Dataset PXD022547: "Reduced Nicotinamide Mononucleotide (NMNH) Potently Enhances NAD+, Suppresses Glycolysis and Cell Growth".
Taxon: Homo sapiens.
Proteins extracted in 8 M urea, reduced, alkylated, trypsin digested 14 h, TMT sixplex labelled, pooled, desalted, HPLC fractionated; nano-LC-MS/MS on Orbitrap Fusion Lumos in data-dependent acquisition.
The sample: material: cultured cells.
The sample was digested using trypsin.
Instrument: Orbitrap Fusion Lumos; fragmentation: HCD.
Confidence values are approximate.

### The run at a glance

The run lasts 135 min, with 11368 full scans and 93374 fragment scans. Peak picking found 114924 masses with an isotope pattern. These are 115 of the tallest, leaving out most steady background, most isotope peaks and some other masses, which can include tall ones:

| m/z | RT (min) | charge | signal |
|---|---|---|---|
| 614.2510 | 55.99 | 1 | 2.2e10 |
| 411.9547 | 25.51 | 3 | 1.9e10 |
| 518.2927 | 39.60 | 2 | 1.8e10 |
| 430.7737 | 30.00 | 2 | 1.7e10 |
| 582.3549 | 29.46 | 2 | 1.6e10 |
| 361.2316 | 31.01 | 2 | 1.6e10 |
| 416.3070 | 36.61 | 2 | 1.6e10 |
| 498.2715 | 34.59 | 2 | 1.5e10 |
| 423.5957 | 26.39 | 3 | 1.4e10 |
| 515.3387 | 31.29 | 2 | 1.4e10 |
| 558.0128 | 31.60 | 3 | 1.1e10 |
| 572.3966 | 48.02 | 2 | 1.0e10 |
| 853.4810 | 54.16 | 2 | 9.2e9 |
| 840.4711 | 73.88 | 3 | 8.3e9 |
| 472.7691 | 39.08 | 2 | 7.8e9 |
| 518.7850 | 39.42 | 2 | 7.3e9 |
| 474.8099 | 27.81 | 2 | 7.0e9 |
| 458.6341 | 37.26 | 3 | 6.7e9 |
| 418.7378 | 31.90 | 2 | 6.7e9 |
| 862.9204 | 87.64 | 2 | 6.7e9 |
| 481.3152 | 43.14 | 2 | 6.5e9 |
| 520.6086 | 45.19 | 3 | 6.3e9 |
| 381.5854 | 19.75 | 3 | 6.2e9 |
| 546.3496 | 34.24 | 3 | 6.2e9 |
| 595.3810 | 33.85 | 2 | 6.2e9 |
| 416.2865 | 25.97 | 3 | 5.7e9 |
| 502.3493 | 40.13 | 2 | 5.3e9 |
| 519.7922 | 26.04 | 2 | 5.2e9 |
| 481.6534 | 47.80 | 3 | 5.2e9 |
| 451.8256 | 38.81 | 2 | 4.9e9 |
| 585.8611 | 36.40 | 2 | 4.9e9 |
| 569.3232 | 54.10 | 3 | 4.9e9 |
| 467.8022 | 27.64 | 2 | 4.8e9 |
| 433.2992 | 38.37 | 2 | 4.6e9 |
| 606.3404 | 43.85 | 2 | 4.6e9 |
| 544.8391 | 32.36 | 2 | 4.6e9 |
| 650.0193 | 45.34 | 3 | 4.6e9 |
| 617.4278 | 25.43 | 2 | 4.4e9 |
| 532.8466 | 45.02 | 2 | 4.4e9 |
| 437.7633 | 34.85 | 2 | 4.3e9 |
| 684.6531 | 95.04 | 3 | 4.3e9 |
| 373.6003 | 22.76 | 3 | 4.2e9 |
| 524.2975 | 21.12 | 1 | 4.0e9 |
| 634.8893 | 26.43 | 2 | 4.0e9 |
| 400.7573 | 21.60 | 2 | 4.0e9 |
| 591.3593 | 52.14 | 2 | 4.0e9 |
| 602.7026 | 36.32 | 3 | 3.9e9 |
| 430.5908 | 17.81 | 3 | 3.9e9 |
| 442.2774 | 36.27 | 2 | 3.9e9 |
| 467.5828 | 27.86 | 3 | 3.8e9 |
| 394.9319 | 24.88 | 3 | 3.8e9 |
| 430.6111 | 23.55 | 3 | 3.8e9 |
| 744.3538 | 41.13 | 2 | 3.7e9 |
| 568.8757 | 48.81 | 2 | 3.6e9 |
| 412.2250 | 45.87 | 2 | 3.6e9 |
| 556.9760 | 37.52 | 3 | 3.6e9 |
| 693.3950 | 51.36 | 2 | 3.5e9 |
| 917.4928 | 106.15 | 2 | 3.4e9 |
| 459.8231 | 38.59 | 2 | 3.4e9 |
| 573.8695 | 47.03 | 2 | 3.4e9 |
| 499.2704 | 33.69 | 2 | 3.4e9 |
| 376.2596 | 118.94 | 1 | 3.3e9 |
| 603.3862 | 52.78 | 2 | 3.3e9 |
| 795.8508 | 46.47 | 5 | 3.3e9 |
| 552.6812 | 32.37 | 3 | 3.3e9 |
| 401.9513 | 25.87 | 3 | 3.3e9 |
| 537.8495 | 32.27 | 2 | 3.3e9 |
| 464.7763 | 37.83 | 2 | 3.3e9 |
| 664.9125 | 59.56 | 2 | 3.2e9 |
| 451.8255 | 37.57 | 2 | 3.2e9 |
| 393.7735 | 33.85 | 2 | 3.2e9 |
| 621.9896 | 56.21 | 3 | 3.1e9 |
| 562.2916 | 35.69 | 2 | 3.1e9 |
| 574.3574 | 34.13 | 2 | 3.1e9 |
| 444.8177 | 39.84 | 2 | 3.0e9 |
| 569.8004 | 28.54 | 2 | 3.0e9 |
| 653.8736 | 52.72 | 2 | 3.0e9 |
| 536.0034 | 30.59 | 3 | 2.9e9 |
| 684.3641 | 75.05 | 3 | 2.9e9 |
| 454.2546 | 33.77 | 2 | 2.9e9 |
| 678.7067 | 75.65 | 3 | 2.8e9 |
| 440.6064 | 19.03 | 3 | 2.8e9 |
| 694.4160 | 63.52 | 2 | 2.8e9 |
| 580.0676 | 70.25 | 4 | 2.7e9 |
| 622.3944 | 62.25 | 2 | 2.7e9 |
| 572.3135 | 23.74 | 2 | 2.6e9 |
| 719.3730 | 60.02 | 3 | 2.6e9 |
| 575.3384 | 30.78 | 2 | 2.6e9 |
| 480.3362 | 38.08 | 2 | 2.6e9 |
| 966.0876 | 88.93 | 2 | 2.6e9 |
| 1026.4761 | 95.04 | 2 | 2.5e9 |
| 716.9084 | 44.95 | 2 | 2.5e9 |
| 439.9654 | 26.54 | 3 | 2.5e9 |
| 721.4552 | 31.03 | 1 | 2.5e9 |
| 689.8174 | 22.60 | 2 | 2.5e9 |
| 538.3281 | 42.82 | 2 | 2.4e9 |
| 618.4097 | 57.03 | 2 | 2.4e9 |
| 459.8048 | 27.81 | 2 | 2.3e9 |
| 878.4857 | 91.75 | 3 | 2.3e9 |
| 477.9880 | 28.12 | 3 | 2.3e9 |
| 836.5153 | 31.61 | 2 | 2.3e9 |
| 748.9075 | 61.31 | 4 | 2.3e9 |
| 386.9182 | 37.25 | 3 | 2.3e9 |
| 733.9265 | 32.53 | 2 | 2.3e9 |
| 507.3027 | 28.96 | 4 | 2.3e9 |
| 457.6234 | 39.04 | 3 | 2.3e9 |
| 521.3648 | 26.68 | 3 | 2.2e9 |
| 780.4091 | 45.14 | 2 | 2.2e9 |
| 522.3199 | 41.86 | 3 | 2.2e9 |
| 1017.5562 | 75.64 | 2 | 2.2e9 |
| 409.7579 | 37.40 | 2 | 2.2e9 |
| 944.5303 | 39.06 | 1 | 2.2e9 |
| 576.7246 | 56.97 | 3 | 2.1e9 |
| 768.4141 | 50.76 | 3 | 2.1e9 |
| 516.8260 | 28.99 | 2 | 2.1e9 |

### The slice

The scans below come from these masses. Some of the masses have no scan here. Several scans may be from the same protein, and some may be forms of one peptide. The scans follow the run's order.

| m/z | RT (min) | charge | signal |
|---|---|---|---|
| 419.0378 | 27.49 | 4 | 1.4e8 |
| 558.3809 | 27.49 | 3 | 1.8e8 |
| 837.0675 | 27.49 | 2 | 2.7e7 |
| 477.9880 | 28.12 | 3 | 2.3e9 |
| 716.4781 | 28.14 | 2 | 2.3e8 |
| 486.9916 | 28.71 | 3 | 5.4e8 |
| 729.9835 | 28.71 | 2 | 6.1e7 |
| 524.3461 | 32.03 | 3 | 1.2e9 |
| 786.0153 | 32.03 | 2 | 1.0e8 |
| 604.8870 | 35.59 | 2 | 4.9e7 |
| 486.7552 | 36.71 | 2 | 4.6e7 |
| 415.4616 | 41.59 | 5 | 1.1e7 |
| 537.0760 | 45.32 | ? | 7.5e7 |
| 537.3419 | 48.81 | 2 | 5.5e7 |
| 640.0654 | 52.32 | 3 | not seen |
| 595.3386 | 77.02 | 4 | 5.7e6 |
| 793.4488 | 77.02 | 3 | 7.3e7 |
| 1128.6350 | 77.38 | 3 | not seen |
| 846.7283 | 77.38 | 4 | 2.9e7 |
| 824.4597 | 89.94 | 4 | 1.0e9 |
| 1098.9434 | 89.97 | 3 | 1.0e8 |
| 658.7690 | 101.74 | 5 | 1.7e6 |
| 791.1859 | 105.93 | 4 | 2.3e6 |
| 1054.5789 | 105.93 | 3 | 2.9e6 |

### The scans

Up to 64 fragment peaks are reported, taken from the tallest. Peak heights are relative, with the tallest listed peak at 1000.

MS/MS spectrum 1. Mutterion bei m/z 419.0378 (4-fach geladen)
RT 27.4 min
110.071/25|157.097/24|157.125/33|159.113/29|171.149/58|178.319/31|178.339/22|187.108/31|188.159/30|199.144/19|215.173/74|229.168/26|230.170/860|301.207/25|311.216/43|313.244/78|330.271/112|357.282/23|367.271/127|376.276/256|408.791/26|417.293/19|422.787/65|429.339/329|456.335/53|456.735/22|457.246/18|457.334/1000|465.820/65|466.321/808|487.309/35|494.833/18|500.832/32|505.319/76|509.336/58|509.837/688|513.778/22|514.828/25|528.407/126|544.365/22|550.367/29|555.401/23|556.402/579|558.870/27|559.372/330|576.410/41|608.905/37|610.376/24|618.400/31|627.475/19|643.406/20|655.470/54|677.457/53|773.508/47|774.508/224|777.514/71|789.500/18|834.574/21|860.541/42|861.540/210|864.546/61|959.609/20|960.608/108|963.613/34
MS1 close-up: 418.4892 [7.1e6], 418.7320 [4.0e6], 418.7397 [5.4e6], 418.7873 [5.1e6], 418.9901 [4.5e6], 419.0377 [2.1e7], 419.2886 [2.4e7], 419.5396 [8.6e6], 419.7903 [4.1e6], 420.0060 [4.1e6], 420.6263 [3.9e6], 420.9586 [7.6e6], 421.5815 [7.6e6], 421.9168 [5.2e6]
Candidate: K(tmt)VVVSPTK(tmt)K(tmt)
Probability: 95%
Protein: Nucleolin (NCL, P19338)
Peak assignments:
  159.113 internal-VS-CO
  171.149 internal-VV-CO
  187.108 internal-VS
  199.144 internal-VV
  229.168 b(2)^2+
  230.170 tag ion
  311.216 y(4)^3+
  330.271 a(1)
  367.271 y(2)^2+
  376.276 y(1)
  408.791 y(3)-H2O^2+
  429.339 a(2)
  457.334 b(2)
  466.321 y(4)^2+
  500.832 y(5)-H2O^2+
  509.837 y(5)^2+
  528.407 a(3)
  550.367 y(6)-H2O^2+
  556.402 b(3)
  559.372 y(6)^2+
  608.905 y(7)^2+
  627.475 a(4)
  655.470 b(4)
  834.574 y(3)

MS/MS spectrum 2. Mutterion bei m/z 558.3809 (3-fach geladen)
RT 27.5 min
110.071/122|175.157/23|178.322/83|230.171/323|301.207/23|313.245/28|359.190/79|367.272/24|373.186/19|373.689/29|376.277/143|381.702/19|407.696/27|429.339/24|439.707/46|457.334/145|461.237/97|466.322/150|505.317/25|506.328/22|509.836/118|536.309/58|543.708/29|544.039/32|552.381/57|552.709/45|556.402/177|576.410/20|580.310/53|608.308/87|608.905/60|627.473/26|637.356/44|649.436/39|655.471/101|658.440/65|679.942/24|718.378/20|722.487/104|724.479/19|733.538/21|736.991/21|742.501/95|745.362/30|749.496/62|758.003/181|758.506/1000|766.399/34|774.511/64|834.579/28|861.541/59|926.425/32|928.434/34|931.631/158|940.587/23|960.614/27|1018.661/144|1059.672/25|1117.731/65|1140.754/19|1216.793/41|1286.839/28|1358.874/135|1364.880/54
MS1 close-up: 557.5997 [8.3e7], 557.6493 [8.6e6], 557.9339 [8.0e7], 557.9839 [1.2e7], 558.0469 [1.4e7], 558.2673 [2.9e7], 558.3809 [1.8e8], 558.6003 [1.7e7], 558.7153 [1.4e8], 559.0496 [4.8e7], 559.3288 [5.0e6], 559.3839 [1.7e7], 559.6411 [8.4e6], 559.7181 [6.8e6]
Same neutral mass as scan 1, in a different charge state and at about the same time. Recurring here: scan 1's b(3), b(4), y(1), y(2)^2+, y(3), y(4)^2+, y(5)^2+ and y(7)^2+.
Candidate: K(tmt)VVVSPTK(tmt)K(tmt)
Probability: 65%
Runners-up: (tmt)-KVVVSPTK(tmt)K(tmt), probability 35%
Protein: Nucleolin (NCL, P19338)
Peak assignments under the best match:
  230.171 tag ion
  367.272 y(2)^2+
  376.277 y(1)
  429.339 a(2)
  457.334 b(2)
  466.322 y(4)^2+
  509.836 y(5)^2+
  552.381 parent-H2O^3+
  552.709 parent-NH3^3+
  556.402 b(3)
  608.905 y(7)^2+
  627.473 a(4)
  649.436 b(8)^2+
  655.471 b(4)
  658.440 y(8)^2+
  724.479 b(5)-H2O
  733.538 y(2)
  742.501 b(5)
  834.579 y(3)
  931.631 y(4)
  940.587 b(7)
  1018.661 y(5)
  1117.731 y(6)
  1216.793 y(7)

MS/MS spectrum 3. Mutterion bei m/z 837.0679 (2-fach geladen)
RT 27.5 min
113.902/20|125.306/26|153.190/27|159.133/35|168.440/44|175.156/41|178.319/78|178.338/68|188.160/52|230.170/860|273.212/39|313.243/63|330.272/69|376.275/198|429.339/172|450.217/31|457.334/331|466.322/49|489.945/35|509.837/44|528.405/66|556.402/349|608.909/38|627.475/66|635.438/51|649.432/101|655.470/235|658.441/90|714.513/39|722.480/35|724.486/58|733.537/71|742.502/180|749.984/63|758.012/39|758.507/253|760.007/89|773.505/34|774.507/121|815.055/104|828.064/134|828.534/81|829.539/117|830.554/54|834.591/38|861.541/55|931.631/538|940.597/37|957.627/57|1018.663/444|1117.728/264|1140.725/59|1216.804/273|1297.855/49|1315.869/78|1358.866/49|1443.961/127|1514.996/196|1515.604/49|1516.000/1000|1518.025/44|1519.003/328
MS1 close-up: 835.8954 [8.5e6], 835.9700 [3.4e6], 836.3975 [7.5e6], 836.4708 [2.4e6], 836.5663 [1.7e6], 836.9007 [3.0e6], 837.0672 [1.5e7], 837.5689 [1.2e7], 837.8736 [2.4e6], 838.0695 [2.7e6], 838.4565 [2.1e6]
Same neutral mass as scan 1, at another charge and at about the same time. Recurring here: scan 1's b(2), b(3), b(4), y(1), y(3), y(4)^2+, y(5)^2+ and y(7)^2+.
Candidate: K(tmt)VVVSPTK(tmt)K(tmt)
Probability: 65%
Runners-up: (tmt)-KVVVSPTK(tmt)K(tmt), probability 35%
Protein: Nucleolin (NCL, P19338)
Peak assignments under the best match:
  230.170 tag ion
  330.272 a(1)
  376.275 y(1)
  429.339 a(2)
  457.334 b(2)
  466.322 y(4)^2+
  509.837 y(5)^2+
  528.405 a(3)
  556.402 b(3)
  608.909 y(7)^2+
  627.475 a(4)
  649.432 b(8)^2+
  655.470 b(4)
  658.441 y(8)^2+
  714.513 a(5)
  724.486 b(5)-H2O
  733.537 y(2)
  742.502 b(5)
  828.064 parent-H2O^2+
  834.591 y(3)
  931.631 y(4)
  940.597 b(7)
  1018.663 y(5)
  1117.728 y(6)
  1216.804 y(7)
  1297.855 b(8)
  1315.869 y(8)

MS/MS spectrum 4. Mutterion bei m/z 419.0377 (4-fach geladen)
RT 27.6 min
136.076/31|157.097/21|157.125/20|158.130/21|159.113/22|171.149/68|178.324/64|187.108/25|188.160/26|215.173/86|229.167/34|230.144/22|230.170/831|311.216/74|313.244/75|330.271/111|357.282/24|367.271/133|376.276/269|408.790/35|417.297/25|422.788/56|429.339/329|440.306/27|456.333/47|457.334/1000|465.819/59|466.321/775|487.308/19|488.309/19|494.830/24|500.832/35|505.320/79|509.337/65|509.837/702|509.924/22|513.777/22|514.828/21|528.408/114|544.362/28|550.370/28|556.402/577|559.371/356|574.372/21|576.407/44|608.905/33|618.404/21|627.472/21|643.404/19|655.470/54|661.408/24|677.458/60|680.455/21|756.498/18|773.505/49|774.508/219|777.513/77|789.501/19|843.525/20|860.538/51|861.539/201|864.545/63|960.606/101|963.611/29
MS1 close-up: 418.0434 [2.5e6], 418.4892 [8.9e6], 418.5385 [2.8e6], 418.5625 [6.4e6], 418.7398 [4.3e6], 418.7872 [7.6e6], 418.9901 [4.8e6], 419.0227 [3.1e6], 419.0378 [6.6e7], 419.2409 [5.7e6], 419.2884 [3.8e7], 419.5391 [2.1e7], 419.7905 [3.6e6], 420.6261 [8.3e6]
Same precursor as scan 1 and at about the same time. The peaks in common include that scan's b(4), y(1), y(2)^2+, y(4)^2+, y(4)^3+, y(5)^2+, y(6)^2+ and y(7)^2+.
Candidate: K(tmt)VVVSPTK(tmt)K(tmt)
Probability: 95%
Protein: Nucleolin (NCL, P19338)
Peak assignments:
  159.113 internal-VS-CO
  187.108 internal-VS
  230.170 tag ion
  311.216 y(4)^3+
  330.271 a(1)
  367.271 y(2)^2+
  376.276 y(1)
  408.790 y(3)-H2O^2+
  429.339 a(2)
  440.306 b(2)-NH3
  457.334 b(2)
  466.321 y(4)^2+
  500.832 y(5)-H2O^2+
  509.837 y(5)^2+
  528.408 a(3)
  550.370 y(6)-H2O^2+
  556.402 b(3)
  559.371 y(6)^2+
  608.905 y(7)^2+
  627.472 a(4)
  655.470 b(4)

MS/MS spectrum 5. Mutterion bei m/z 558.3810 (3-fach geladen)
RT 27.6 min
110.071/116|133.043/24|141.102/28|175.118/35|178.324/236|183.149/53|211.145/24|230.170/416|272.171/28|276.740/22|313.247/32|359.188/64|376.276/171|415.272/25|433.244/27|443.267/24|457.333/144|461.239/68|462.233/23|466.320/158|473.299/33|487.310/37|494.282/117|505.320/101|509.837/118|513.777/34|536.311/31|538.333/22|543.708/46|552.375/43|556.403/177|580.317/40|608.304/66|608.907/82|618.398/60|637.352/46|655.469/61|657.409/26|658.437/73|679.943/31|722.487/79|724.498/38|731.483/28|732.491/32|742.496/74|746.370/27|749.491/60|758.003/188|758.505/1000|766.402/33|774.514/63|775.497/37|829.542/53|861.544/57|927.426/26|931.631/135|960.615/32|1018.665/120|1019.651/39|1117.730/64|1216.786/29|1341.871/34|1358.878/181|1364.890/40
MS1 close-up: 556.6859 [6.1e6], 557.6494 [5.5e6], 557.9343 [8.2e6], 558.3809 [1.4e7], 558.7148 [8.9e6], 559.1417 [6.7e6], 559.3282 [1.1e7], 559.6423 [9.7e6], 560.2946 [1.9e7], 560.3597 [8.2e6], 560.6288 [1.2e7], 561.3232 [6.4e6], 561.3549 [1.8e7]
The same neutral mass as scan 4, at another charge and at about the same time. The peaks in common include scan 4's b(2), b(3), b(4), y(1), y(4)^2+, y(5)^2+ and y(7)^2+.
Candidate: K(tmt)VVVSPTK(tmt)K(tmt)
Probability: 80%
Runners-up: (tmt)-KVVVSPTK(tmt)K(tmt), probability 15%
Protein: Nucleolin (NCL, P19338)
Peak assignments under the best match:
  230.170 tag ion
  376.276 y(1)
  457.333 b(2)
  466.320 y(4)^2+
  509.837 y(5)^2+
  552.375 parent-H2O^3+
  556.403 b(3)
  608.907 y(7)^2+
  655.469 b(4)
  658.437 y(8)^2+
  724.498 b(5)-H2O
  742.496 b(5)
  931.631 y(4)
  1018.665 y(5)
  1117.730 y(6)
  1216.786 y(7)

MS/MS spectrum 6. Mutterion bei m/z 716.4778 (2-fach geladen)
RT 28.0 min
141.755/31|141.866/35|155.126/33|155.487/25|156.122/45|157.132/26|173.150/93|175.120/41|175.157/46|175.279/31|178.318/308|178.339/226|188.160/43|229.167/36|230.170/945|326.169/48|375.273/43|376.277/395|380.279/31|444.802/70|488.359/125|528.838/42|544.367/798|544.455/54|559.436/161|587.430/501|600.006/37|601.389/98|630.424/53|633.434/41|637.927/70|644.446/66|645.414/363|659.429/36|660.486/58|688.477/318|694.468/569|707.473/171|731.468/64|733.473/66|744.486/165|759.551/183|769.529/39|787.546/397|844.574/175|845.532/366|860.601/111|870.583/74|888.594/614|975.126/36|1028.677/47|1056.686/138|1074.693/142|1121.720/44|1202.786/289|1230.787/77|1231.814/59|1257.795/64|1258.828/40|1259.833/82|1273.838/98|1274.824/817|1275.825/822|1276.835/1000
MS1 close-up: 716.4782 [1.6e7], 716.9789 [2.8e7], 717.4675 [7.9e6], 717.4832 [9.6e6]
Candidate: (tmt)-K(tmt)TVTPAK(tmt)
Probability: 98%
Protein: Nucleolin (NCL, P19338)
Peak assignments:
  230.170 tag ion
  376.277 y(1)
  444.802 b(4)^2+
  544.367 y(3)
  559.436 a(1)
  587.430 b(1)
  645.414 y(4)
  660.486 a(2)
  688.477 b(2)
  707.473 parent-H2O^2+
  744.486 y(5)
  759.551 a(3)
  769.529 b(3)-H2O
  787.546 b(3)
  845.532 y(6)
  860.601 a(4)
  870.583 b(4)-H2O
  888.594 b(4)
  1056.686 b(6)

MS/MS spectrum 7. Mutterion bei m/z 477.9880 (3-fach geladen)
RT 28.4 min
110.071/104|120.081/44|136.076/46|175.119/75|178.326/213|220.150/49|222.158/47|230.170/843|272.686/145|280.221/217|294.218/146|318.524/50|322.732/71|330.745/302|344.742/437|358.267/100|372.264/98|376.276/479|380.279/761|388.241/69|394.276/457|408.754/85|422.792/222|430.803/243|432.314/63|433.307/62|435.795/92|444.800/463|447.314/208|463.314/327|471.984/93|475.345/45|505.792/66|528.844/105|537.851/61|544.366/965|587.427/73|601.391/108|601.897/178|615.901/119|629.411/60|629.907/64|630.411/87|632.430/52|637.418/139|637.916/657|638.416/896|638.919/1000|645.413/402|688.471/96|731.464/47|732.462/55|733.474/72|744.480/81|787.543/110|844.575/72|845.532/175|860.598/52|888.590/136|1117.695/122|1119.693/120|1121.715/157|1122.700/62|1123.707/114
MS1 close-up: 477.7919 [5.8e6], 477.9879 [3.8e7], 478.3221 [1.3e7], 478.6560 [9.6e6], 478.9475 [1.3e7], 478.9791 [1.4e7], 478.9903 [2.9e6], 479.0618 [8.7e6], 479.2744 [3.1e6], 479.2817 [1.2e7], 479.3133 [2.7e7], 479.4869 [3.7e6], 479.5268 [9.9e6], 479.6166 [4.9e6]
The same neutral mass as scan 6, in a different charge state and at about the same time. The peaks in common include that scan's b(3), b(4), b(4)^2+, y(1), y(3), y(4), y(5) and y(6).
Candidate: (tmt)-K(tmt)TVTPAK(tmt)
Probability: 99%
Protein: Nucleolin (NCL, P19338)
Peak assignments:
  230.170 tag ion
  272.686 y(3)^2+
  294.218 b(1)^2+
  344.742 b(2)^2+
  358.267 y(1)-H2O
  376.276 y(1)
  394.276 b(3)^2+
  435.795 b(4)-H2O^2+
  444.800 b(4)^2+
  447.314 y(2)
  471.984 parent-H2O^3+
  528.844 b(6)^2+
  544.366 y(3)
  587.427 b(1)
  645.413 y(4)
  688.471 b(2)
  744.480 y(5)
  787.543 b(3)
  845.532 y(6)
  860.598 a(4)
  888.590 b(4)

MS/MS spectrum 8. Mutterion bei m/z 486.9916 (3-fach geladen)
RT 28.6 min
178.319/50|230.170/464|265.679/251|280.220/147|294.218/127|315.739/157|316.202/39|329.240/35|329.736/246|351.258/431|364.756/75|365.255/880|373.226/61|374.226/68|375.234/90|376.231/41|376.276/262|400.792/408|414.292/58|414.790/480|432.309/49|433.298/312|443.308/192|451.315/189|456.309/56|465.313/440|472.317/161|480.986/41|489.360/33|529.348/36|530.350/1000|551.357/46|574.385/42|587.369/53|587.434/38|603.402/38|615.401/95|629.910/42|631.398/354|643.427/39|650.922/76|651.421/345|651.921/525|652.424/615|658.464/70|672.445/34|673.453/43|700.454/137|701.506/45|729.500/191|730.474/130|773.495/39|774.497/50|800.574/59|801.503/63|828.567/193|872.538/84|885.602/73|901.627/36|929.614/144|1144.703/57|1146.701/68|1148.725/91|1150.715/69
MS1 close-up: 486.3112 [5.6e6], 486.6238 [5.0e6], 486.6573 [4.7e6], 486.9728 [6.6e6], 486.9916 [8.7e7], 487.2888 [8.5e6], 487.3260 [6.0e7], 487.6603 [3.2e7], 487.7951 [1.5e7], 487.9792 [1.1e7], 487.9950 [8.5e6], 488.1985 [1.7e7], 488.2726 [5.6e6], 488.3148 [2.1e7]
Candidate: (tmt)-K(tmt)AAVTPGK(tmt)
Probability: 99%
Protein: Nucleolin (NCL, P19338)
Peak assignments:
  230.170 tag ion
  265.679 y(3)^2+
  294.218 b(1)^2+
  316.202 y(4)^2+
  329.736 b(2)^2+
  365.255 b(3)^2+
  376.276 y(1)
  414.790 b(4)^2+
  433.298 y(2)
  456.309 b(5)-H2O^2+
  465.313 b(5)^2+
  480.986 parent-H2O^3+
  530.350 y(3)
  587.434 b(1)
  631.398 y(4)
  658.464 b(2)
  701.506 a(3)
  729.500 b(3)
  730.474 y(5)
  800.574 a(4)
  801.503 y(6)
  828.567 b(4)
  872.538 y(7)
  901.627 a(5)
  929.614 b(5)

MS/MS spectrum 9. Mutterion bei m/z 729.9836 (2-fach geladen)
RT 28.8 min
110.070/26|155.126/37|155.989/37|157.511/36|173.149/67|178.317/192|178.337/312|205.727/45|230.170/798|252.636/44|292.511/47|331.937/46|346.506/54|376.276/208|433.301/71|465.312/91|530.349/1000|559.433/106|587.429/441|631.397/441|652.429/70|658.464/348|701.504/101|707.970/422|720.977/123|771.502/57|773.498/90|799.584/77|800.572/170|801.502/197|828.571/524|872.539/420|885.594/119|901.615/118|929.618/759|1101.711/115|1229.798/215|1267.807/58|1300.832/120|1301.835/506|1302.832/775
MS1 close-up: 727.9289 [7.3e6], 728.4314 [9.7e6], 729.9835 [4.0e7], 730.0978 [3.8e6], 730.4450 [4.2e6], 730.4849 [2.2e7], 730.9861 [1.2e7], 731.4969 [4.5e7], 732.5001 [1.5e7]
Same neutral mass as scan 8, at another charge and at about the same time. Shared peaks include that scan's b(5), b(5)^2+, y(1), y(2), y(3), y(4), y(6) and y(7).
Candidate: (tmt)-K(tmt)AAVTPGK(tmt)
Probability: 99%
Protein: Nucleolin (NCL, P19338)
Peak assignments:
  230.170 tag ion
  376.276 y(1)
  433.301 y(2)
  465.312 b(5)^2+
  530.349 y(3)
  559.433 a(1)
  587.429 b(1)
  631.397 y(4)
  658.464 b(2)
  701.504 a(3)
  720.977 parent-H2O^2+
  800.572 a(4)
  801.502 y(6)
  828.571 b(4)
  872.539 y(7)
  929.618 b(5)

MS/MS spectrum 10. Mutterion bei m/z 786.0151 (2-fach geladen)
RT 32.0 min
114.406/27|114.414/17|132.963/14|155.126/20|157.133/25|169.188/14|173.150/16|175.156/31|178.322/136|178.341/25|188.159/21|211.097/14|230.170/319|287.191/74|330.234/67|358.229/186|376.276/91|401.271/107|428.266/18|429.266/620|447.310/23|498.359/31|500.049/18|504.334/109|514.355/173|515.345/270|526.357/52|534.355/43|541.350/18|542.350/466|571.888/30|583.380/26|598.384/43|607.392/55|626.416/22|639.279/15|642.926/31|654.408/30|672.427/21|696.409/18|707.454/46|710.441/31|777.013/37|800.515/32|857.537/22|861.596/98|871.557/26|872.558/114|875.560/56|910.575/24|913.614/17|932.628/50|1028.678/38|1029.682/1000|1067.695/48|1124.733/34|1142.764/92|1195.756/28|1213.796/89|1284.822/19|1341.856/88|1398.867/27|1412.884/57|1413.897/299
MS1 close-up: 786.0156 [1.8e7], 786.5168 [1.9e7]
Candidate: (tmt)-GAAIPAK(tmt)GAK(tmt)
Probability: 99%
Protein: Nucleolin (NCL, P19338)
Peak assignments:
  230.170 tag ion
  287.191 b(1)
  330.234 a(2)
  358.229 b(2)
  376.276 y(1)
  401.271 a(3)
  429.266 b(3)
  447.310 y(2)
  504.334 y(3)
  514.355 a(4)
  515.345 y(6)^2+
  526.357 internal-PAK(tmt)
  534.355 b(7)^2+
  542.350 b(4)
  571.888 y(7)^2+
  583.380 internal-PAK(tmt)G
  598.384 b(9)^2+
  642.926 y(9)^2+
  710.441 b(6)
  777.013 parent-H2O^2+
  861.596 y(4)
  932.628 y(5)
  1029.682 y(6)
  1067.695 b(7)
  1124.733 b(8)
  1142.764 y(7)
  1195.756 b(9)
  1213.796 y(8)
  1284.822 y(9)

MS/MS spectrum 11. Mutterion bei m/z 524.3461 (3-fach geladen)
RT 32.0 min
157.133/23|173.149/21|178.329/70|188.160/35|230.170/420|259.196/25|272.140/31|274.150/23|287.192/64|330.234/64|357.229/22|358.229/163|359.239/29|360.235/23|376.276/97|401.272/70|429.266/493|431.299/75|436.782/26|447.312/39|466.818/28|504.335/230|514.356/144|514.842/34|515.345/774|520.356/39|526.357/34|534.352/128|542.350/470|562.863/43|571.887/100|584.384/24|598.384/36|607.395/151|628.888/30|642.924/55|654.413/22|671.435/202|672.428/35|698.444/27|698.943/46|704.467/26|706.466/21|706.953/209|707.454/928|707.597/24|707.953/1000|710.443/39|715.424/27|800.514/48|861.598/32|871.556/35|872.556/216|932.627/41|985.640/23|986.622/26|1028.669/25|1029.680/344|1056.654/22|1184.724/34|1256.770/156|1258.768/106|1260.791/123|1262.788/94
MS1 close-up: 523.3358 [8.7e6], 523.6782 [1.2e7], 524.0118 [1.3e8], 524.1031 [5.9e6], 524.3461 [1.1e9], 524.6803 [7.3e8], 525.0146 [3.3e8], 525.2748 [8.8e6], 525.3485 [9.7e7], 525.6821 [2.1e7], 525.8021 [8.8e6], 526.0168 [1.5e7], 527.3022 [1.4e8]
Same neutral mass as scan 10, at another charge and at about the same time. Recurring here: that scan's y(2), y(3), y(4), y(5), y(6), y(6)^2+, y(7)^2+ and y(9)^2+.
Candidate: (tmt)-GAAIPAK(tmt)GAK(tmt)
Probability: 99%
Protein: Nucleolin (NCL, P19338)
Peak assignments:
  230.170 tag ion
  259.196 a(1)
  287.192 b(1)
  330.234 a(2)
  358.229 b(2)
  376.276 y(1)
  401.272 a(3)
  429.266 b(3)
  431.299 y(4)^2+
  447.312 y(2)
  466.818 y(5)^2+
  504.335 y(3)
  514.356 a(4)
  515.345 y(6)^2+
  526.357 internal-PAK(tmt)
  534.352 b(7)^2+
  542.350 b(4)
  562.863 b(8)^2+
  571.887 y(7)^2+
  598.384 b(9)^2+
  642.924 y(9)^2+
  654.413 internal-PAK(tmt)GA
  710.443 b(6)
  861.598 y(4)
  932.627 y(5)
  1029.680 y(6)

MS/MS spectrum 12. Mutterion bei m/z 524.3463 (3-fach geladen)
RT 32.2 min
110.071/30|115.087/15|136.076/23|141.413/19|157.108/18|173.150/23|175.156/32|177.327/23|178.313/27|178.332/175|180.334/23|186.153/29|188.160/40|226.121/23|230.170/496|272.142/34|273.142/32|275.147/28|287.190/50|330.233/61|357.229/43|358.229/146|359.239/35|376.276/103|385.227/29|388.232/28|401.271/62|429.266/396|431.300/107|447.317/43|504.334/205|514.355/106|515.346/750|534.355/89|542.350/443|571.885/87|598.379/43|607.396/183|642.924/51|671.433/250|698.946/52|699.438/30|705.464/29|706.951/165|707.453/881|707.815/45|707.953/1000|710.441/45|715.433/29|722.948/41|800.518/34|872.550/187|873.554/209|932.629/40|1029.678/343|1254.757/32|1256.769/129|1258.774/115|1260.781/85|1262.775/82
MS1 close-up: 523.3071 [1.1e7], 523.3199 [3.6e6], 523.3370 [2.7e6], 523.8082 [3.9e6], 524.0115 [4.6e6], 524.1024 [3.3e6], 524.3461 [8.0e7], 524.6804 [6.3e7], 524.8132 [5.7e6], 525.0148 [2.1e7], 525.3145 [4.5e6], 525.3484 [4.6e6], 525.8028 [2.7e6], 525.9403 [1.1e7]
Same precursor as scan 11 and at about the same time. Shared peaks include that scan's y(2), y(3), y(4)^2+, y(5), y(6), y(6)^2+, y(7)^2+ and y(9)^2+.
Candidate: (tmt)-GAAIPAK(tmt)GAK(tmt)
Probability: 99%
Protein: Nucleolin (NCL, P19338)
Peak assignments:
  230.170 tag ion
  287.190 b(1)
  330.233 a(2)
  358.229 b(2)
  376.276 y(1)
  401.271 a(3)
  429.266 b(3)
  431.300 y(4)^2+
  447.317 y(2)
  504.334 y(3)
  514.355 a(4)
  515.346 y(6)^2+
  534.355 b(7)^2+
  542.350 b(4)
  571.885 y(7)^2+
  598.379 b(9)^2+
  642.924 y(9)^2+
  710.441 b(6)
  932.629 y(5)
  1029.678 y(6)

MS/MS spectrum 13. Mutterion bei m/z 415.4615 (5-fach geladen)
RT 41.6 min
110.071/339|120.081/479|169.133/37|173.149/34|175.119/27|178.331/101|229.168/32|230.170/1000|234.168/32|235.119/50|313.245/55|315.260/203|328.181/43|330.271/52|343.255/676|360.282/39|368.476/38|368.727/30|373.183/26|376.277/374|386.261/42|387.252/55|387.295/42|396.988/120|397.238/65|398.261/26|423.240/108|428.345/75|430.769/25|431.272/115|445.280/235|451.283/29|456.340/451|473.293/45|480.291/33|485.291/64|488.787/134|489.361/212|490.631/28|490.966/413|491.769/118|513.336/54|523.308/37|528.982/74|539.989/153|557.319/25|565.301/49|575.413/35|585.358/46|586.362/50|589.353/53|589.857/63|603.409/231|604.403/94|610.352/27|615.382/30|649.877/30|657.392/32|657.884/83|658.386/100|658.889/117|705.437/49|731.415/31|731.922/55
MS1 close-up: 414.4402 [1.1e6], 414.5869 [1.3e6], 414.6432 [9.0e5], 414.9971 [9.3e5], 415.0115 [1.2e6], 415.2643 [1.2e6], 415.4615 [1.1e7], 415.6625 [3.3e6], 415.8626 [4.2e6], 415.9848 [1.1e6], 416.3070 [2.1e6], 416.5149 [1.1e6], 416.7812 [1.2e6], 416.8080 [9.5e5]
Candidate: (tmt)-LIFHK(tmt)DRTDLK(tmt)
Probability: 99%
Protein: Actin filament-associated protein 1 (AFAP1, Q8N556)
Peak assignments:
  110.071 imm H
  120.081 imm F
  230.170 tag ion
  315.260 a(1)
  343.255 b(1)
  373.183 internal-DRT
  376.277 y(1)
  428.345 a(2)
  431.272 y(5)^2+
  445.280 y(7)^3+
  456.340 b(2)
  473.293 internal-K(tmt)D
  488.787 y(6)^2+
  489.361 y(2)
  490.966 y(8)^3+
  528.982 b(9)^3+
  539.989 y(9)^3+
  575.413 a(3)
  603.409 b(3)
  610.352 internal-HK(tmt)D
  705.437 y(4)

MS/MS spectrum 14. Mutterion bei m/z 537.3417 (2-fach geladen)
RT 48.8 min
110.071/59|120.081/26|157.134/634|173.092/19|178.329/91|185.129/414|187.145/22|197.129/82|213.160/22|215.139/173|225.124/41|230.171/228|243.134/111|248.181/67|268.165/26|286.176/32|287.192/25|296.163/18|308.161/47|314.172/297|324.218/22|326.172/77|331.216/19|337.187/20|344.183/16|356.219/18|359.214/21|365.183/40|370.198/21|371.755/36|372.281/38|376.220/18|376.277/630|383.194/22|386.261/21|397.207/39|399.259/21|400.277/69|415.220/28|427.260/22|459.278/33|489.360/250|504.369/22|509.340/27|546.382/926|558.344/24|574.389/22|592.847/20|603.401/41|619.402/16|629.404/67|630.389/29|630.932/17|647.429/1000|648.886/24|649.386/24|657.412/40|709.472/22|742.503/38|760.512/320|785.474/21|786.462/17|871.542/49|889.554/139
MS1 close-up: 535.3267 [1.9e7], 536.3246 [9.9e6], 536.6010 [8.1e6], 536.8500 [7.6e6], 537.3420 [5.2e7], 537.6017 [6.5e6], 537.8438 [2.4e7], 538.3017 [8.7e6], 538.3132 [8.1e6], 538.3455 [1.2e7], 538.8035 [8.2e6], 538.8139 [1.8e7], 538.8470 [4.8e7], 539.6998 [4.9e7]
Candidate: ALELTGLK(tmt)
Probability: 99%
Protein: Nucleolin (NCL, P19338)
Peak assignments:
  157.134 a(2)
  185.129 b(2)
  187.145 internal-LT-CO
  197.129 internal-LT-H2O
  215.139 internal-LT
  225.124 internal-LE-H2O
  230.171 tag ion
  243.134 internal-LE
  286.176 a(3)
  296.163 b(3)-H2O
  314.172 b(3)
  324.218 y(4)^2+
  326.172 internal-ELT-H2O
  344.183 internal-ELT
  356.219 internal-LEL
  371.755 y(5)-H2O^2+
  376.277 y(1)
  399.259 a(4)
  427.260 b(4)
  489.360 y(2)
  546.382 y(3)
  647.429 y(4)
  742.503 y(5)-H2O
  760.512 y(5)
  871.542 y(6)-H2O
  889.554 y(6)

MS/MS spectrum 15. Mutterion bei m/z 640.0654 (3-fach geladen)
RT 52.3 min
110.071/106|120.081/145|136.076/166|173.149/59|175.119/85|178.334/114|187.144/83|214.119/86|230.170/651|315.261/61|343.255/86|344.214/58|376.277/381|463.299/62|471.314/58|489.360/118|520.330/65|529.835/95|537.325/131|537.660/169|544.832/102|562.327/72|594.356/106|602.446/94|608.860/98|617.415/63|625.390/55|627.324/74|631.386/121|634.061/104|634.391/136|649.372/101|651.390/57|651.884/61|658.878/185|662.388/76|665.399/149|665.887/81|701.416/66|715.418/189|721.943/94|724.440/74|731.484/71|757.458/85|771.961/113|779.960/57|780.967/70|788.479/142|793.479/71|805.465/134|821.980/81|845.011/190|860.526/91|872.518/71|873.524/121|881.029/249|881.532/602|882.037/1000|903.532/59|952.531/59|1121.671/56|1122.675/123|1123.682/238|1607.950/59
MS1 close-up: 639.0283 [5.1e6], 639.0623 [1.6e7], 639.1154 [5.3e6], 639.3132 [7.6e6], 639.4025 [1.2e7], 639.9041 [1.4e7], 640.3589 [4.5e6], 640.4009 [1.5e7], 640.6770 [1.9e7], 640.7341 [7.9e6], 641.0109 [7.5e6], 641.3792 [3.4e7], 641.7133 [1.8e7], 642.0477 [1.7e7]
Candidate: (tmt)-LQTK(tmt)EEELLK(tmt)
Probability: 99%
Protein: Actin filament-associated protein 1 (AFAP1, Q8N556)
Peak assignments:
  230.170 tag ion
  315.261 a(1)
  343.255 b(1)
  376.277 y(1)
  471.314 b(2)
  489.360 y(2)
  529.835 b(5)^2+
  594.356 b(6)^2+
  602.446 y(3)
  634.061 parent-H2O^3+
  634.391 parent-NH3^3+
  658.878 b(7)^2+
  665.399 y(7)-NH3^2+
  715.418 b(8)^2+
  724.440 y(8)^2+
  731.484 y(4)
  771.961 b(9)^2+
  779.960 y(9)-NH3^2+
  788.479 y(9)^2+
  860.526 y(5)

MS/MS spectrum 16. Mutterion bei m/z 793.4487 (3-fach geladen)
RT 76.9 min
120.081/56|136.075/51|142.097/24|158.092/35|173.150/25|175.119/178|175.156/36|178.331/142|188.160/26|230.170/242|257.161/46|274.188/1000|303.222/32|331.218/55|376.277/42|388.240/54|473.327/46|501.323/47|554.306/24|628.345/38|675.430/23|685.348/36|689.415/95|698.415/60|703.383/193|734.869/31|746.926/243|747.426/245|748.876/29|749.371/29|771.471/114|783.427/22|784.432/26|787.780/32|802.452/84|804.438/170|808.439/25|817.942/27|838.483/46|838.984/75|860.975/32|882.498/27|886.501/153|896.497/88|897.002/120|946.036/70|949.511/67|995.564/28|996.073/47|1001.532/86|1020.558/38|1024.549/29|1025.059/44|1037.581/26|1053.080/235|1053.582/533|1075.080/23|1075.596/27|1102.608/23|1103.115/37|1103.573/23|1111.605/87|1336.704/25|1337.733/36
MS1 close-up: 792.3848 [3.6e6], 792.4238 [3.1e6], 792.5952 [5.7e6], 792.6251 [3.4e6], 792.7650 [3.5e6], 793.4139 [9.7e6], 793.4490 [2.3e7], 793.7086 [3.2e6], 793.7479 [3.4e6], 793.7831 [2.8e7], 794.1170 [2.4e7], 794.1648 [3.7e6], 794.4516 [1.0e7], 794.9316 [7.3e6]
Candidate: (tmt)-TGISDVFAK(tmt)N(deam)DLAVVDVR
Probability: 99%
Protein: Nucleolin (NCL, P19338)
Peak assignments:
  120.081 imm F
  158.092 y(1)-NH3
  175.119 y(1)
  230.170 tag ion
  257.161 y(2)-NH3
  274.188 y(2)
  303.222 a(1)
  331.218 b(1)
  388.240 b(2)
  473.327 a(3)
  501.323 b(3)
  689.415 b(9)^2+
  703.383 b(5)
  746.926 b(10)^2+
  747.426 b(10)^2+ isotope
  771.471 y(7)
  784.432 b(6)-H2O
  787.780 parent-NH3^3+
  802.452 b(6)
  804.438 b(11)^2+
  838.483 y(13)^2+
  838.984 y(13)^2+ isotope
  860.975 b(12)^2+
  886.501 y(8)
  896.497 b(13)^2+
  897.002 b(13)^2+ isotope
  946.036 b(14)^2+
  949.511 b(7)
  995.564 b(15)^2+
  996.073 b(15)^2+ isotope
  1001.532 y(9)
  1020.558 b(8)
  1053.080 b(16)^2+
  1053.582 b(16)^2+ isotope
  1102.608 b(17)^2+
  1103.115 b(17)^2+ isotope

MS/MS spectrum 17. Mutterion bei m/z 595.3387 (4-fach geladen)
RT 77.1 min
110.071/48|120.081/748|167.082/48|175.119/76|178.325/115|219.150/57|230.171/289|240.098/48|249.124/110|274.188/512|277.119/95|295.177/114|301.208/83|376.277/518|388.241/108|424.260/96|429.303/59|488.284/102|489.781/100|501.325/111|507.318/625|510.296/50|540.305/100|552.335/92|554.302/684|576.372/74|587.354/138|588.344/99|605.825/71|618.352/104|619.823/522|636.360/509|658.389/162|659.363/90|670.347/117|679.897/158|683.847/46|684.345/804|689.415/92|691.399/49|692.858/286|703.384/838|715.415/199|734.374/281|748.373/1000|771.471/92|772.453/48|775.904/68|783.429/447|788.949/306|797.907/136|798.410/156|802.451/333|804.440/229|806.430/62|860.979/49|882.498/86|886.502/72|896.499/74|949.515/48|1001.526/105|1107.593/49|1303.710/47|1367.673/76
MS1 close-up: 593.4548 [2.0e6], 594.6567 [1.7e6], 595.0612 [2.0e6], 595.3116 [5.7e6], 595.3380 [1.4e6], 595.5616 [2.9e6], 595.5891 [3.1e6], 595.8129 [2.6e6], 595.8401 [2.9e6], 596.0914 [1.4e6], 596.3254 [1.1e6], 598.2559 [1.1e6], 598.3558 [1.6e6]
The same neutral mass as scan 16, at another charge and at about the same time. The peaks in common include scan 16's b(11)^2+, b(12)^2+, b(13)^2+, y(1), y(2), y(7), y(8) and y(9).
Candidate: (tmt)-TGISDVFAK(tmt)N(deam)DLAVVDVR
Probability: 99%
Protein: Nucleolin (NCL, P19338)
Peak assignments:
  120.081 imm F
  175.119 y(1)
  230.171 tag ion
  274.188 y(2)
  388.241 b(2)
  488.284 y(4)
  501.325 b(3)
  576.372 internal-FAK(tmt)
  587.354 y(5)
  658.389 y(6)
  679.897 y(10)^2+
  689.415 b(9)^2+
  691.399 internal-FAK(tmt)N(deam)
  703.384 b(5)
  715.415 y(11)^2+
  771.471 y(7)
  788.949 y(12)^2+
  802.451 b(6)
  804.440 b(11)^2+
  860.979 b(12)^2+
  886.502 y(8)
  896.499 b(13)^2+
  949.515 b(7)
  1001.526 y(9)

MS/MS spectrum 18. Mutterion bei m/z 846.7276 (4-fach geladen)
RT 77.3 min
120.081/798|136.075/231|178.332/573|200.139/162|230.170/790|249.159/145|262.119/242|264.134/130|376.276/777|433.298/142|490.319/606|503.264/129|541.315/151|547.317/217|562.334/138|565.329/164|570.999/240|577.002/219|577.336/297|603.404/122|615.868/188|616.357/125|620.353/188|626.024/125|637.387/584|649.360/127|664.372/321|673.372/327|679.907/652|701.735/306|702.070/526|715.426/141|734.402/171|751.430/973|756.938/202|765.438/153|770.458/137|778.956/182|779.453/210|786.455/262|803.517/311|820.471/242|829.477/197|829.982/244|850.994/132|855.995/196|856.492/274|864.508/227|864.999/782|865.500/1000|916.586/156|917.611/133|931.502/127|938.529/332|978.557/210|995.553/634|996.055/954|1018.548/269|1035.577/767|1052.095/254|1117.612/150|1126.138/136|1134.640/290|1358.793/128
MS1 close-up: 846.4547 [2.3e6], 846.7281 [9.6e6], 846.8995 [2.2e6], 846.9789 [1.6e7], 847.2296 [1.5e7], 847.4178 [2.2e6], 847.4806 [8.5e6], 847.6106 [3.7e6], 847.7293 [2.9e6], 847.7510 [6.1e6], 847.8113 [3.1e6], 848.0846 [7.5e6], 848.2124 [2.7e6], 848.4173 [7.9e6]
Candidate: (tmt)-KQK(tmt)VEGTEPTTAFNLFVGNLNFNK(tmt)
Probability: 60%
Runners-up: K(tmt)QK(tmt)VEGTEPTTAFNLFVGNLNFNK(tmt), probability 40%
Protein: Nucleolin (NCL, P19338)
Peak assignments under the best match:
  120.081 imm F
  230.170 tag ion
  262.119 internal-FN
  376.276 y(1)
  490.319 y(2)
  577.002 b(12)^3+
  577.336 b(12)^3+ isotope
  626.024 b(13)^3+
  637.387 y(3)
  679.907 b(8)^2+
  701.735 b(15)^3+
  702.070 b(15)^3+ isotope
  734.402 y(4)-NH3
  751.430 y(4)
  778.956 b(10)^2+
  779.453 b(10)^2+ isotope
  820.471 b(11)-H2O^2+
  829.477 b(11)^2+
  829.982 b(11)^2+ isotope
  855.995 b(12)-H2O^2+
  856.492 b(12)-NH3^2+
  864.508 y(5)
  864.999 b(12)^2+
  865.500 b(12)^2+ isotope
  938.529 b(13)^2+
  978.557 y(6)
  995.553 b(14)^2+
  996.055 b(14)^2+ isotope
  1018.548 y(7)-NH3
  1035.577 y(7)
  1052.095 b(15)^2+
  1117.612 y(8)-NH3
  1134.640 y(8)
  1358.793 b(8)

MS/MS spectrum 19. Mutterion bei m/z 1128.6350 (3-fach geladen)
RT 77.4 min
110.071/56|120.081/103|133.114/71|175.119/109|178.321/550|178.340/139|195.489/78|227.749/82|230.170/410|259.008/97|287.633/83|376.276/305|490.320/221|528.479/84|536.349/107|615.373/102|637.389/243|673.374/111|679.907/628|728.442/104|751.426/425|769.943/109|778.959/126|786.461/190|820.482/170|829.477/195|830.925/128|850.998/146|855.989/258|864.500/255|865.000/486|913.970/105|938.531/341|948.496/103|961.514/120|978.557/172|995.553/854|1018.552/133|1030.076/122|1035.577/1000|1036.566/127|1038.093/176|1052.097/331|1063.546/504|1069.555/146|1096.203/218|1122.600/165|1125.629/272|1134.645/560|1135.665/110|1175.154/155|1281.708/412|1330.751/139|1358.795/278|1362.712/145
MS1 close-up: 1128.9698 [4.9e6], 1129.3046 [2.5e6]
Candidate: K(tmt)QK(tmt)VEGTEPTTAFNLFVGNLNFNK(tmt)
Probability: 90%
Runners-up: (tmt)-KQK(tmt)VEGTEPTTAFNLFVGNLNFNK(tmt), probability 10%
Protein: Nucleolin (NCL, P19338)
Peak assignments under the best match:
  120.081 imm F
  230.170 tag ion
  376.276 y(1)
  490.320 y(2)
  536.349 b(5)^2+
  615.373 b(7)^2+
  637.389 y(3)
  679.907 b(8)^2+
  728.442 b(9)^2+
  751.426 y(4)
  769.943 b(10)-H2O^2+
  778.959 b(10)^2+
  820.482 b(11)-H2O^2+
  829.477 b(11)^2+
  855.989 b(12)-H2O^2+
  864.500 y(5)
  865.000 b(12)^2+
  938.531 b(13)^2+
  961.514 y(6)-NH3
  978.557 y(6)
  995.553 b(14)^2+
  1018.552 y(7)-NH3
  1035.577 y(7)
  1052.097 b(15)^2+
  1069.555 y(17)-NH3^2+
  1125.629 b(16)^2+
  1134.645 y(8)
  1175.154 b(17)^2+
  1281.708 y(9)
  1358.795 b(8)

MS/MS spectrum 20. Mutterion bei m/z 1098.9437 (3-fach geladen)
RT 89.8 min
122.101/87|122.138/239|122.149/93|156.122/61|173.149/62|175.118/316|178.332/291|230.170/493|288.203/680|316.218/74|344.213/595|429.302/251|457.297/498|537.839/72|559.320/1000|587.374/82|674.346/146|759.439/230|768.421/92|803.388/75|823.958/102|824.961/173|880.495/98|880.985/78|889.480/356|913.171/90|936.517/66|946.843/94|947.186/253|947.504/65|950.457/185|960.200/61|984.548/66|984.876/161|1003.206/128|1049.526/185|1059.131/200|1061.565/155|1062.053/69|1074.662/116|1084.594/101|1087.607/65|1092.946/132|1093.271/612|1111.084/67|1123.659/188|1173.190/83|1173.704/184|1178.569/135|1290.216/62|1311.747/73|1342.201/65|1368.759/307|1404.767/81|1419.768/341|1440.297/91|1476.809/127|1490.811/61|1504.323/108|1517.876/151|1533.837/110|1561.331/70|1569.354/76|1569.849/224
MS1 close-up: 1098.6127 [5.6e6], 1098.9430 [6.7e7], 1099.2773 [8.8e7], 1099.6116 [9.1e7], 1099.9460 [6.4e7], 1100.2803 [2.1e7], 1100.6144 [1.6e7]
Candidate: (tmt)-NLPYK(tmt)VTQDELK(tmt)EVFEDAAEIR
Probability: 99%
Protein: Nucleolin (NCL, P19338)
Peak assignments:
  175.118 y(1)
  230.170 tag ion
  288.203 y(2)
  316.218 a(1)
  344.213 b(1)
  429.302 a(2)
  457.297 b(2)
  537.839 b(5)^2+
  559.320 y(5)
  587.374 b(6)^2+
  674.346 y(6)
  759.439 b(9)^2+
  768.421 y(11)^2+
  803.388 y(7)
  823.958 b(10)^2+
  824.961 y(12)^2+
  880.495 b(11)^2+
  889.480 y(13)^2+
  946.843 y(20)^3+
  947.186 y(20)^3+ isotope
  950.457 y(8)
  984.548 y(21)^3+
  984.876 y(21)^3+ isotope
  1049.526 y(9)
  1059.131 b(12)^2+
  1074.662 b(5)
  1092.946 parent-H2O^3+
  1093.271 parent-NH3^3+
  1111.084 y(17)^2+
  1123.659 b(13)^2+
  1173.190 b(14)^2+
  1178.569 y(10)
  1368.759 b(17)^2+
  1419.768 y(20)^2+
  1504.323 b(20)^2+
  1517.876 b(9)

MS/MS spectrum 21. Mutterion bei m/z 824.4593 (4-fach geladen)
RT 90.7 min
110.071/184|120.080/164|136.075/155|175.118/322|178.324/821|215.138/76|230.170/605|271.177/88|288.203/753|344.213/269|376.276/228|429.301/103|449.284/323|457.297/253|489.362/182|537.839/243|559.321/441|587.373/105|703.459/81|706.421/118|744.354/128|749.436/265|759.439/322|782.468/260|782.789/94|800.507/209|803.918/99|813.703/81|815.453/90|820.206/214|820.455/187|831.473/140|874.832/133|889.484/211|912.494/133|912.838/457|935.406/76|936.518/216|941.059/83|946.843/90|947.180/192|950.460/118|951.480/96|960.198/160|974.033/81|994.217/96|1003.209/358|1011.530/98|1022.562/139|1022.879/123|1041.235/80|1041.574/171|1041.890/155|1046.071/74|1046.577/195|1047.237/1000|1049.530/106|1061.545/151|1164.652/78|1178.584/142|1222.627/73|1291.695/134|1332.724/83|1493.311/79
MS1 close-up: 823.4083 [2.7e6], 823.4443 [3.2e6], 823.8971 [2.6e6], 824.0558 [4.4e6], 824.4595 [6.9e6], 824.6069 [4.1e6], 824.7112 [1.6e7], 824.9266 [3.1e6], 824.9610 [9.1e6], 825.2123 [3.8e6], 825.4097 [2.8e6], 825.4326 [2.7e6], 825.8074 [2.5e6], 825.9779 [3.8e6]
The same neutral mass as scan 20, at another charge. Shared peaks include that scan's b(9)^2+, y(1), y(2), y(5), y(8), y(9), y(13)^2+ and y(20)^3+.
Candidate: (tmt)-NLPYK(tmt)VTQDELK(tmt)EVFEDAAEIR
Probability: 99%
Protein: Nucleolin (NCL, P19338)
Peak assignments:
  120.080 imm F
  136.075 imm Y
  175.118 y(1)
  230.170 tag ion
  271.177 y(2)-NH3
  288.203 y(2)
  344.213 b(1)
  429.301 a(2)
  457.297 b(2)
  537.839 b(5)^2+
  559.321 y(5)
  587.373 b(6)^2+
  706.421 b(12)^3+
  749.436 b(13)^3+
  759.439 b(9)^2+
  782.468 b(14)^3+
  815.453 b(10)-NH3^2+
  820.206 parent-NH3^4+
  820.455 parent-NH3^4+ isotope
  831.473 b(15)^3+
  889.484 y(13)^2+
  912.838 b(17)^3+
  936.518 b(18)^3+
  946.843 y(20)^3+
  947.180 y(20)^3+ isotope
  950.460 y(8)
  960.198 b(19)^3+
  1003.209 b(20)^3+
  1049.530 y(9)
  1061.545 y(16)^2+

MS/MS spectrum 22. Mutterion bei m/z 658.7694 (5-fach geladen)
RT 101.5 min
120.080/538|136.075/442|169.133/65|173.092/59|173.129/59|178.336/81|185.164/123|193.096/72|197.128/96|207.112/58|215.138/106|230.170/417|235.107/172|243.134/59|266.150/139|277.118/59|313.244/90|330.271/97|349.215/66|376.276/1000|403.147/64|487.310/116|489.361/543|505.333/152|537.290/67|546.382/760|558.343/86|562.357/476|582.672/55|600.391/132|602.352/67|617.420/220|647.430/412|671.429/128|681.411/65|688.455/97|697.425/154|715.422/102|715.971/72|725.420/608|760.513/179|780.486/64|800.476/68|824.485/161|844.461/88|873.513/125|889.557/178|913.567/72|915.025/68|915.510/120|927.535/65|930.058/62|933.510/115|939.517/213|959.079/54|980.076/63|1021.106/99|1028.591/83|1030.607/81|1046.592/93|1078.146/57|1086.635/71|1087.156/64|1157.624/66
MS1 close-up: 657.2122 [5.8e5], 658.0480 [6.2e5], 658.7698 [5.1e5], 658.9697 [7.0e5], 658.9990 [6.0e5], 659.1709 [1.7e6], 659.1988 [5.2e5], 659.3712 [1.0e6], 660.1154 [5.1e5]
Relative to scan 14, the neutral mass is about 2216.14 Da heavier. The peaks in common include scan 14's y(1), y(2), y(3), y(4), y(5) and y(6).
Candidate: K(tmt)FGYVDFESAEDLEK(tmt)ALELTGLK(tmt)
Probability: 98%
Protein: Nucleolin (NCL, P19338)
Peak assignments:
  120.080 imm F
  136.075 imm Y
  197.128 internal-LT-H2O
  215.138 internal-LT
  230.170 tag ion
  243.134 internal-LE
  277.118 internal-FE
  330.271 a(1)
  376.276 y(1)
  403.147 internal-SAED
  487.310 internal-EK(tmt)
  489.361 y(2)
  505.333 b(2)
  546.382 y(3)
  558.343 internal-EK(tmt)A
  562.357 b(3)
  600.391 internal-LEK(tmt)
  647.430 y(4)
  671.429 internal-LEK(tmt)A
  697.425 a(4)
  715.422 internal-DLEK(tmt)
  715.971 y(9)^2+
  725.420 b(4)
  760.513 y(5)
  780.486 y(10)^2+
  824.485 b(5)
  889.557 y(6)
  939.517 b(6)
  959.079 y(13)^2+

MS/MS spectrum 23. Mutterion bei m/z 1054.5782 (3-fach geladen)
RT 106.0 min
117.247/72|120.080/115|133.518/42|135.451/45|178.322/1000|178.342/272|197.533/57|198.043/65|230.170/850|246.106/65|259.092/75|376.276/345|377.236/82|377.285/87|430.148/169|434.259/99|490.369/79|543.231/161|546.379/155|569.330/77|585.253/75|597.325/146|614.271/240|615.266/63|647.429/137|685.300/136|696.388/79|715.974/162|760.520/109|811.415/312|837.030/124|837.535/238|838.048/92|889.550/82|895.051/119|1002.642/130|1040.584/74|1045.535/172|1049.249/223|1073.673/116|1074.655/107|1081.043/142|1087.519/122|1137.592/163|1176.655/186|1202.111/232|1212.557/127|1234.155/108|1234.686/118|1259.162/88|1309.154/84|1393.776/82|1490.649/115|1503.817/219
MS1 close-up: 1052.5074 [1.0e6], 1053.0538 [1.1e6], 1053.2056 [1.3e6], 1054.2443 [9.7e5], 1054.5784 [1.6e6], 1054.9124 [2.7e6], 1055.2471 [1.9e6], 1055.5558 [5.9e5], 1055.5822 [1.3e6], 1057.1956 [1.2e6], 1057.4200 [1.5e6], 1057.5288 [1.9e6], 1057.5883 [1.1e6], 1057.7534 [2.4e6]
Compared with scan 22, this peptide measures about 128.10 Da lighter. Shared peaks include scan 22's y(1), y(3), y(4), y(5), y(6) and y(9)^2+. Shifted by that mass: scan 22's b(2) to 377.236 (b(1) here), b(3) to 434.259 (b(2) here), b(4) to 597.325 (b(3) here), b(5) to 696.388 (b(4) here), b(6) to 811.415 (b(5) here).
Candidate: (tmt)-FGYVDFESAEDLEK(tmt)ALELTGLK(tmt)
Probability: 99%
Protein: Nucleolin (NCL, P19338)
Peak assignments:
  120.080 imm F
  230.170 tag ion
  376.276 y(1)
  377.236 b(1)
  434.259 b(2)
  546.379 y(3)
  569.330 a(3)
  597.325 b(3)
  647.429 y(4)
  696.388 b(4)
  715.974 y(9)^2+
  760.520 y(5)
  811.415 b(5)
  837.030 y(11)^2+
  837.535 y(11)^2+ isotope
  889.550 y(6)
  1002.642 y(7)
  1073.673 y(8)
  1087.519 b(7)

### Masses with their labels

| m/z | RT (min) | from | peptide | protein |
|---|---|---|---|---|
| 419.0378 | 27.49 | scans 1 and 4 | K(tmt)VVVSPTK(tmt)K(tmt) | NCL |
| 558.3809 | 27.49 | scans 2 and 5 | K(tmt)VVVSPTK(tmt)K(tmt) (site uncertain) | NCL |
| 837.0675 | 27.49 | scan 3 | K(tmt)VVVSPTK(tmt)K(tmt) (site uncertain) | NCL |
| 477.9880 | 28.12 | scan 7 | (tmt)-K(tmt)TVTPAK(tmt) | NCL |
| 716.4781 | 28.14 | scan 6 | (tmt)-K(tmt)TVTPAK(tmt) | NCL |
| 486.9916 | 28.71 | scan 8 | (tmt)-K(tmt)AAVTPGK(tmt) | NCL |
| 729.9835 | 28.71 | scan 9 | (tmt)-K(tmt)AAVTPGK(tmt) | NCL |
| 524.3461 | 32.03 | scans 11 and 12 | (tmt)-GAAIPAK(tmt)GAK(tmt) | NCL |
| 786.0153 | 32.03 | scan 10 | (tmt)-GAAIPAK(tmt)GAK(tmt) | NCL |
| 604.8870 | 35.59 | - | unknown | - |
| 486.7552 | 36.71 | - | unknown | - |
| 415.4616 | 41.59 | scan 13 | (tmt)-LIFHK(tmt)DRTDLK(tmt) | AFAP1 |
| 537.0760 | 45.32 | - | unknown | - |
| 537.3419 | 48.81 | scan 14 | ALELTGLK(tmt) | NCL |
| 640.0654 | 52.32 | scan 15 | (tmt)-LQTK(tmt)EEELLK(tmt) | AFAP1 |
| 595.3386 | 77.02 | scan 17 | (tmt)-TGISDVFAK(tmt)N(deam)DLAVVDVR | NCL |
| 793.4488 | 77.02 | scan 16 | (tmt)-TGISDVFAK(tmt)N(deam)DLAVVDVR | NCL |
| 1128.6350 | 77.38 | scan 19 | K(tmt)QK(tmt)VEGTEPTTAFNLFVGNLNFNK(tmt) (site uncertain) | NCL |
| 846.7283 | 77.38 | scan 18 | (tmt)-KQK(tmt)VEGTEPTTAFNLFVGNLNFNK(tmt) (site uncertain) | NCL |
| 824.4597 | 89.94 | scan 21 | (tmt)-NLPYK(tmt)VTQDELK(tmt)EVFEDAAEIR | NCL |
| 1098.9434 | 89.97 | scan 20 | (tmt)-NLPYK(tmt)VTQDELK(tmt)EVFEDAAEIR | NCL |
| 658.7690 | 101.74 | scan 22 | K(tmt)FGYVDFESAEDLEK(tmt)ALELTGLK(tmt) | NCL |
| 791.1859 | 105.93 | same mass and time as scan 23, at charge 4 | (tmt)-FGYVDFESAEDLEK(tmt)ALELTGLK(tmt) | NCL |
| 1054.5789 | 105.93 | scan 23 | (tmt)-FGYVDFESAEDLEK(tmt)ALELTGLK(tmt) | NCL |

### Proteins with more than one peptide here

- Scans 1, 2, 3, 4, 5, 6, 7, 8, 9, 10, 11, 12, 14, 16, 17, 18, 19, 20, 21, 22 and 23: 10 peptides of Nucleolin (NCL, P19338). These scans cover residues 63-71, 80-87, 96-102, 126-135, 295-318, 325-342, 348-370 and 399-420 of its 710 residues.
- Scans 13 and 15: 2 peptides of Actin filament-associated protein 1 (AFAP1, Q8N556). These scans cover residues 374-384 and 567-576 of its 730 residues.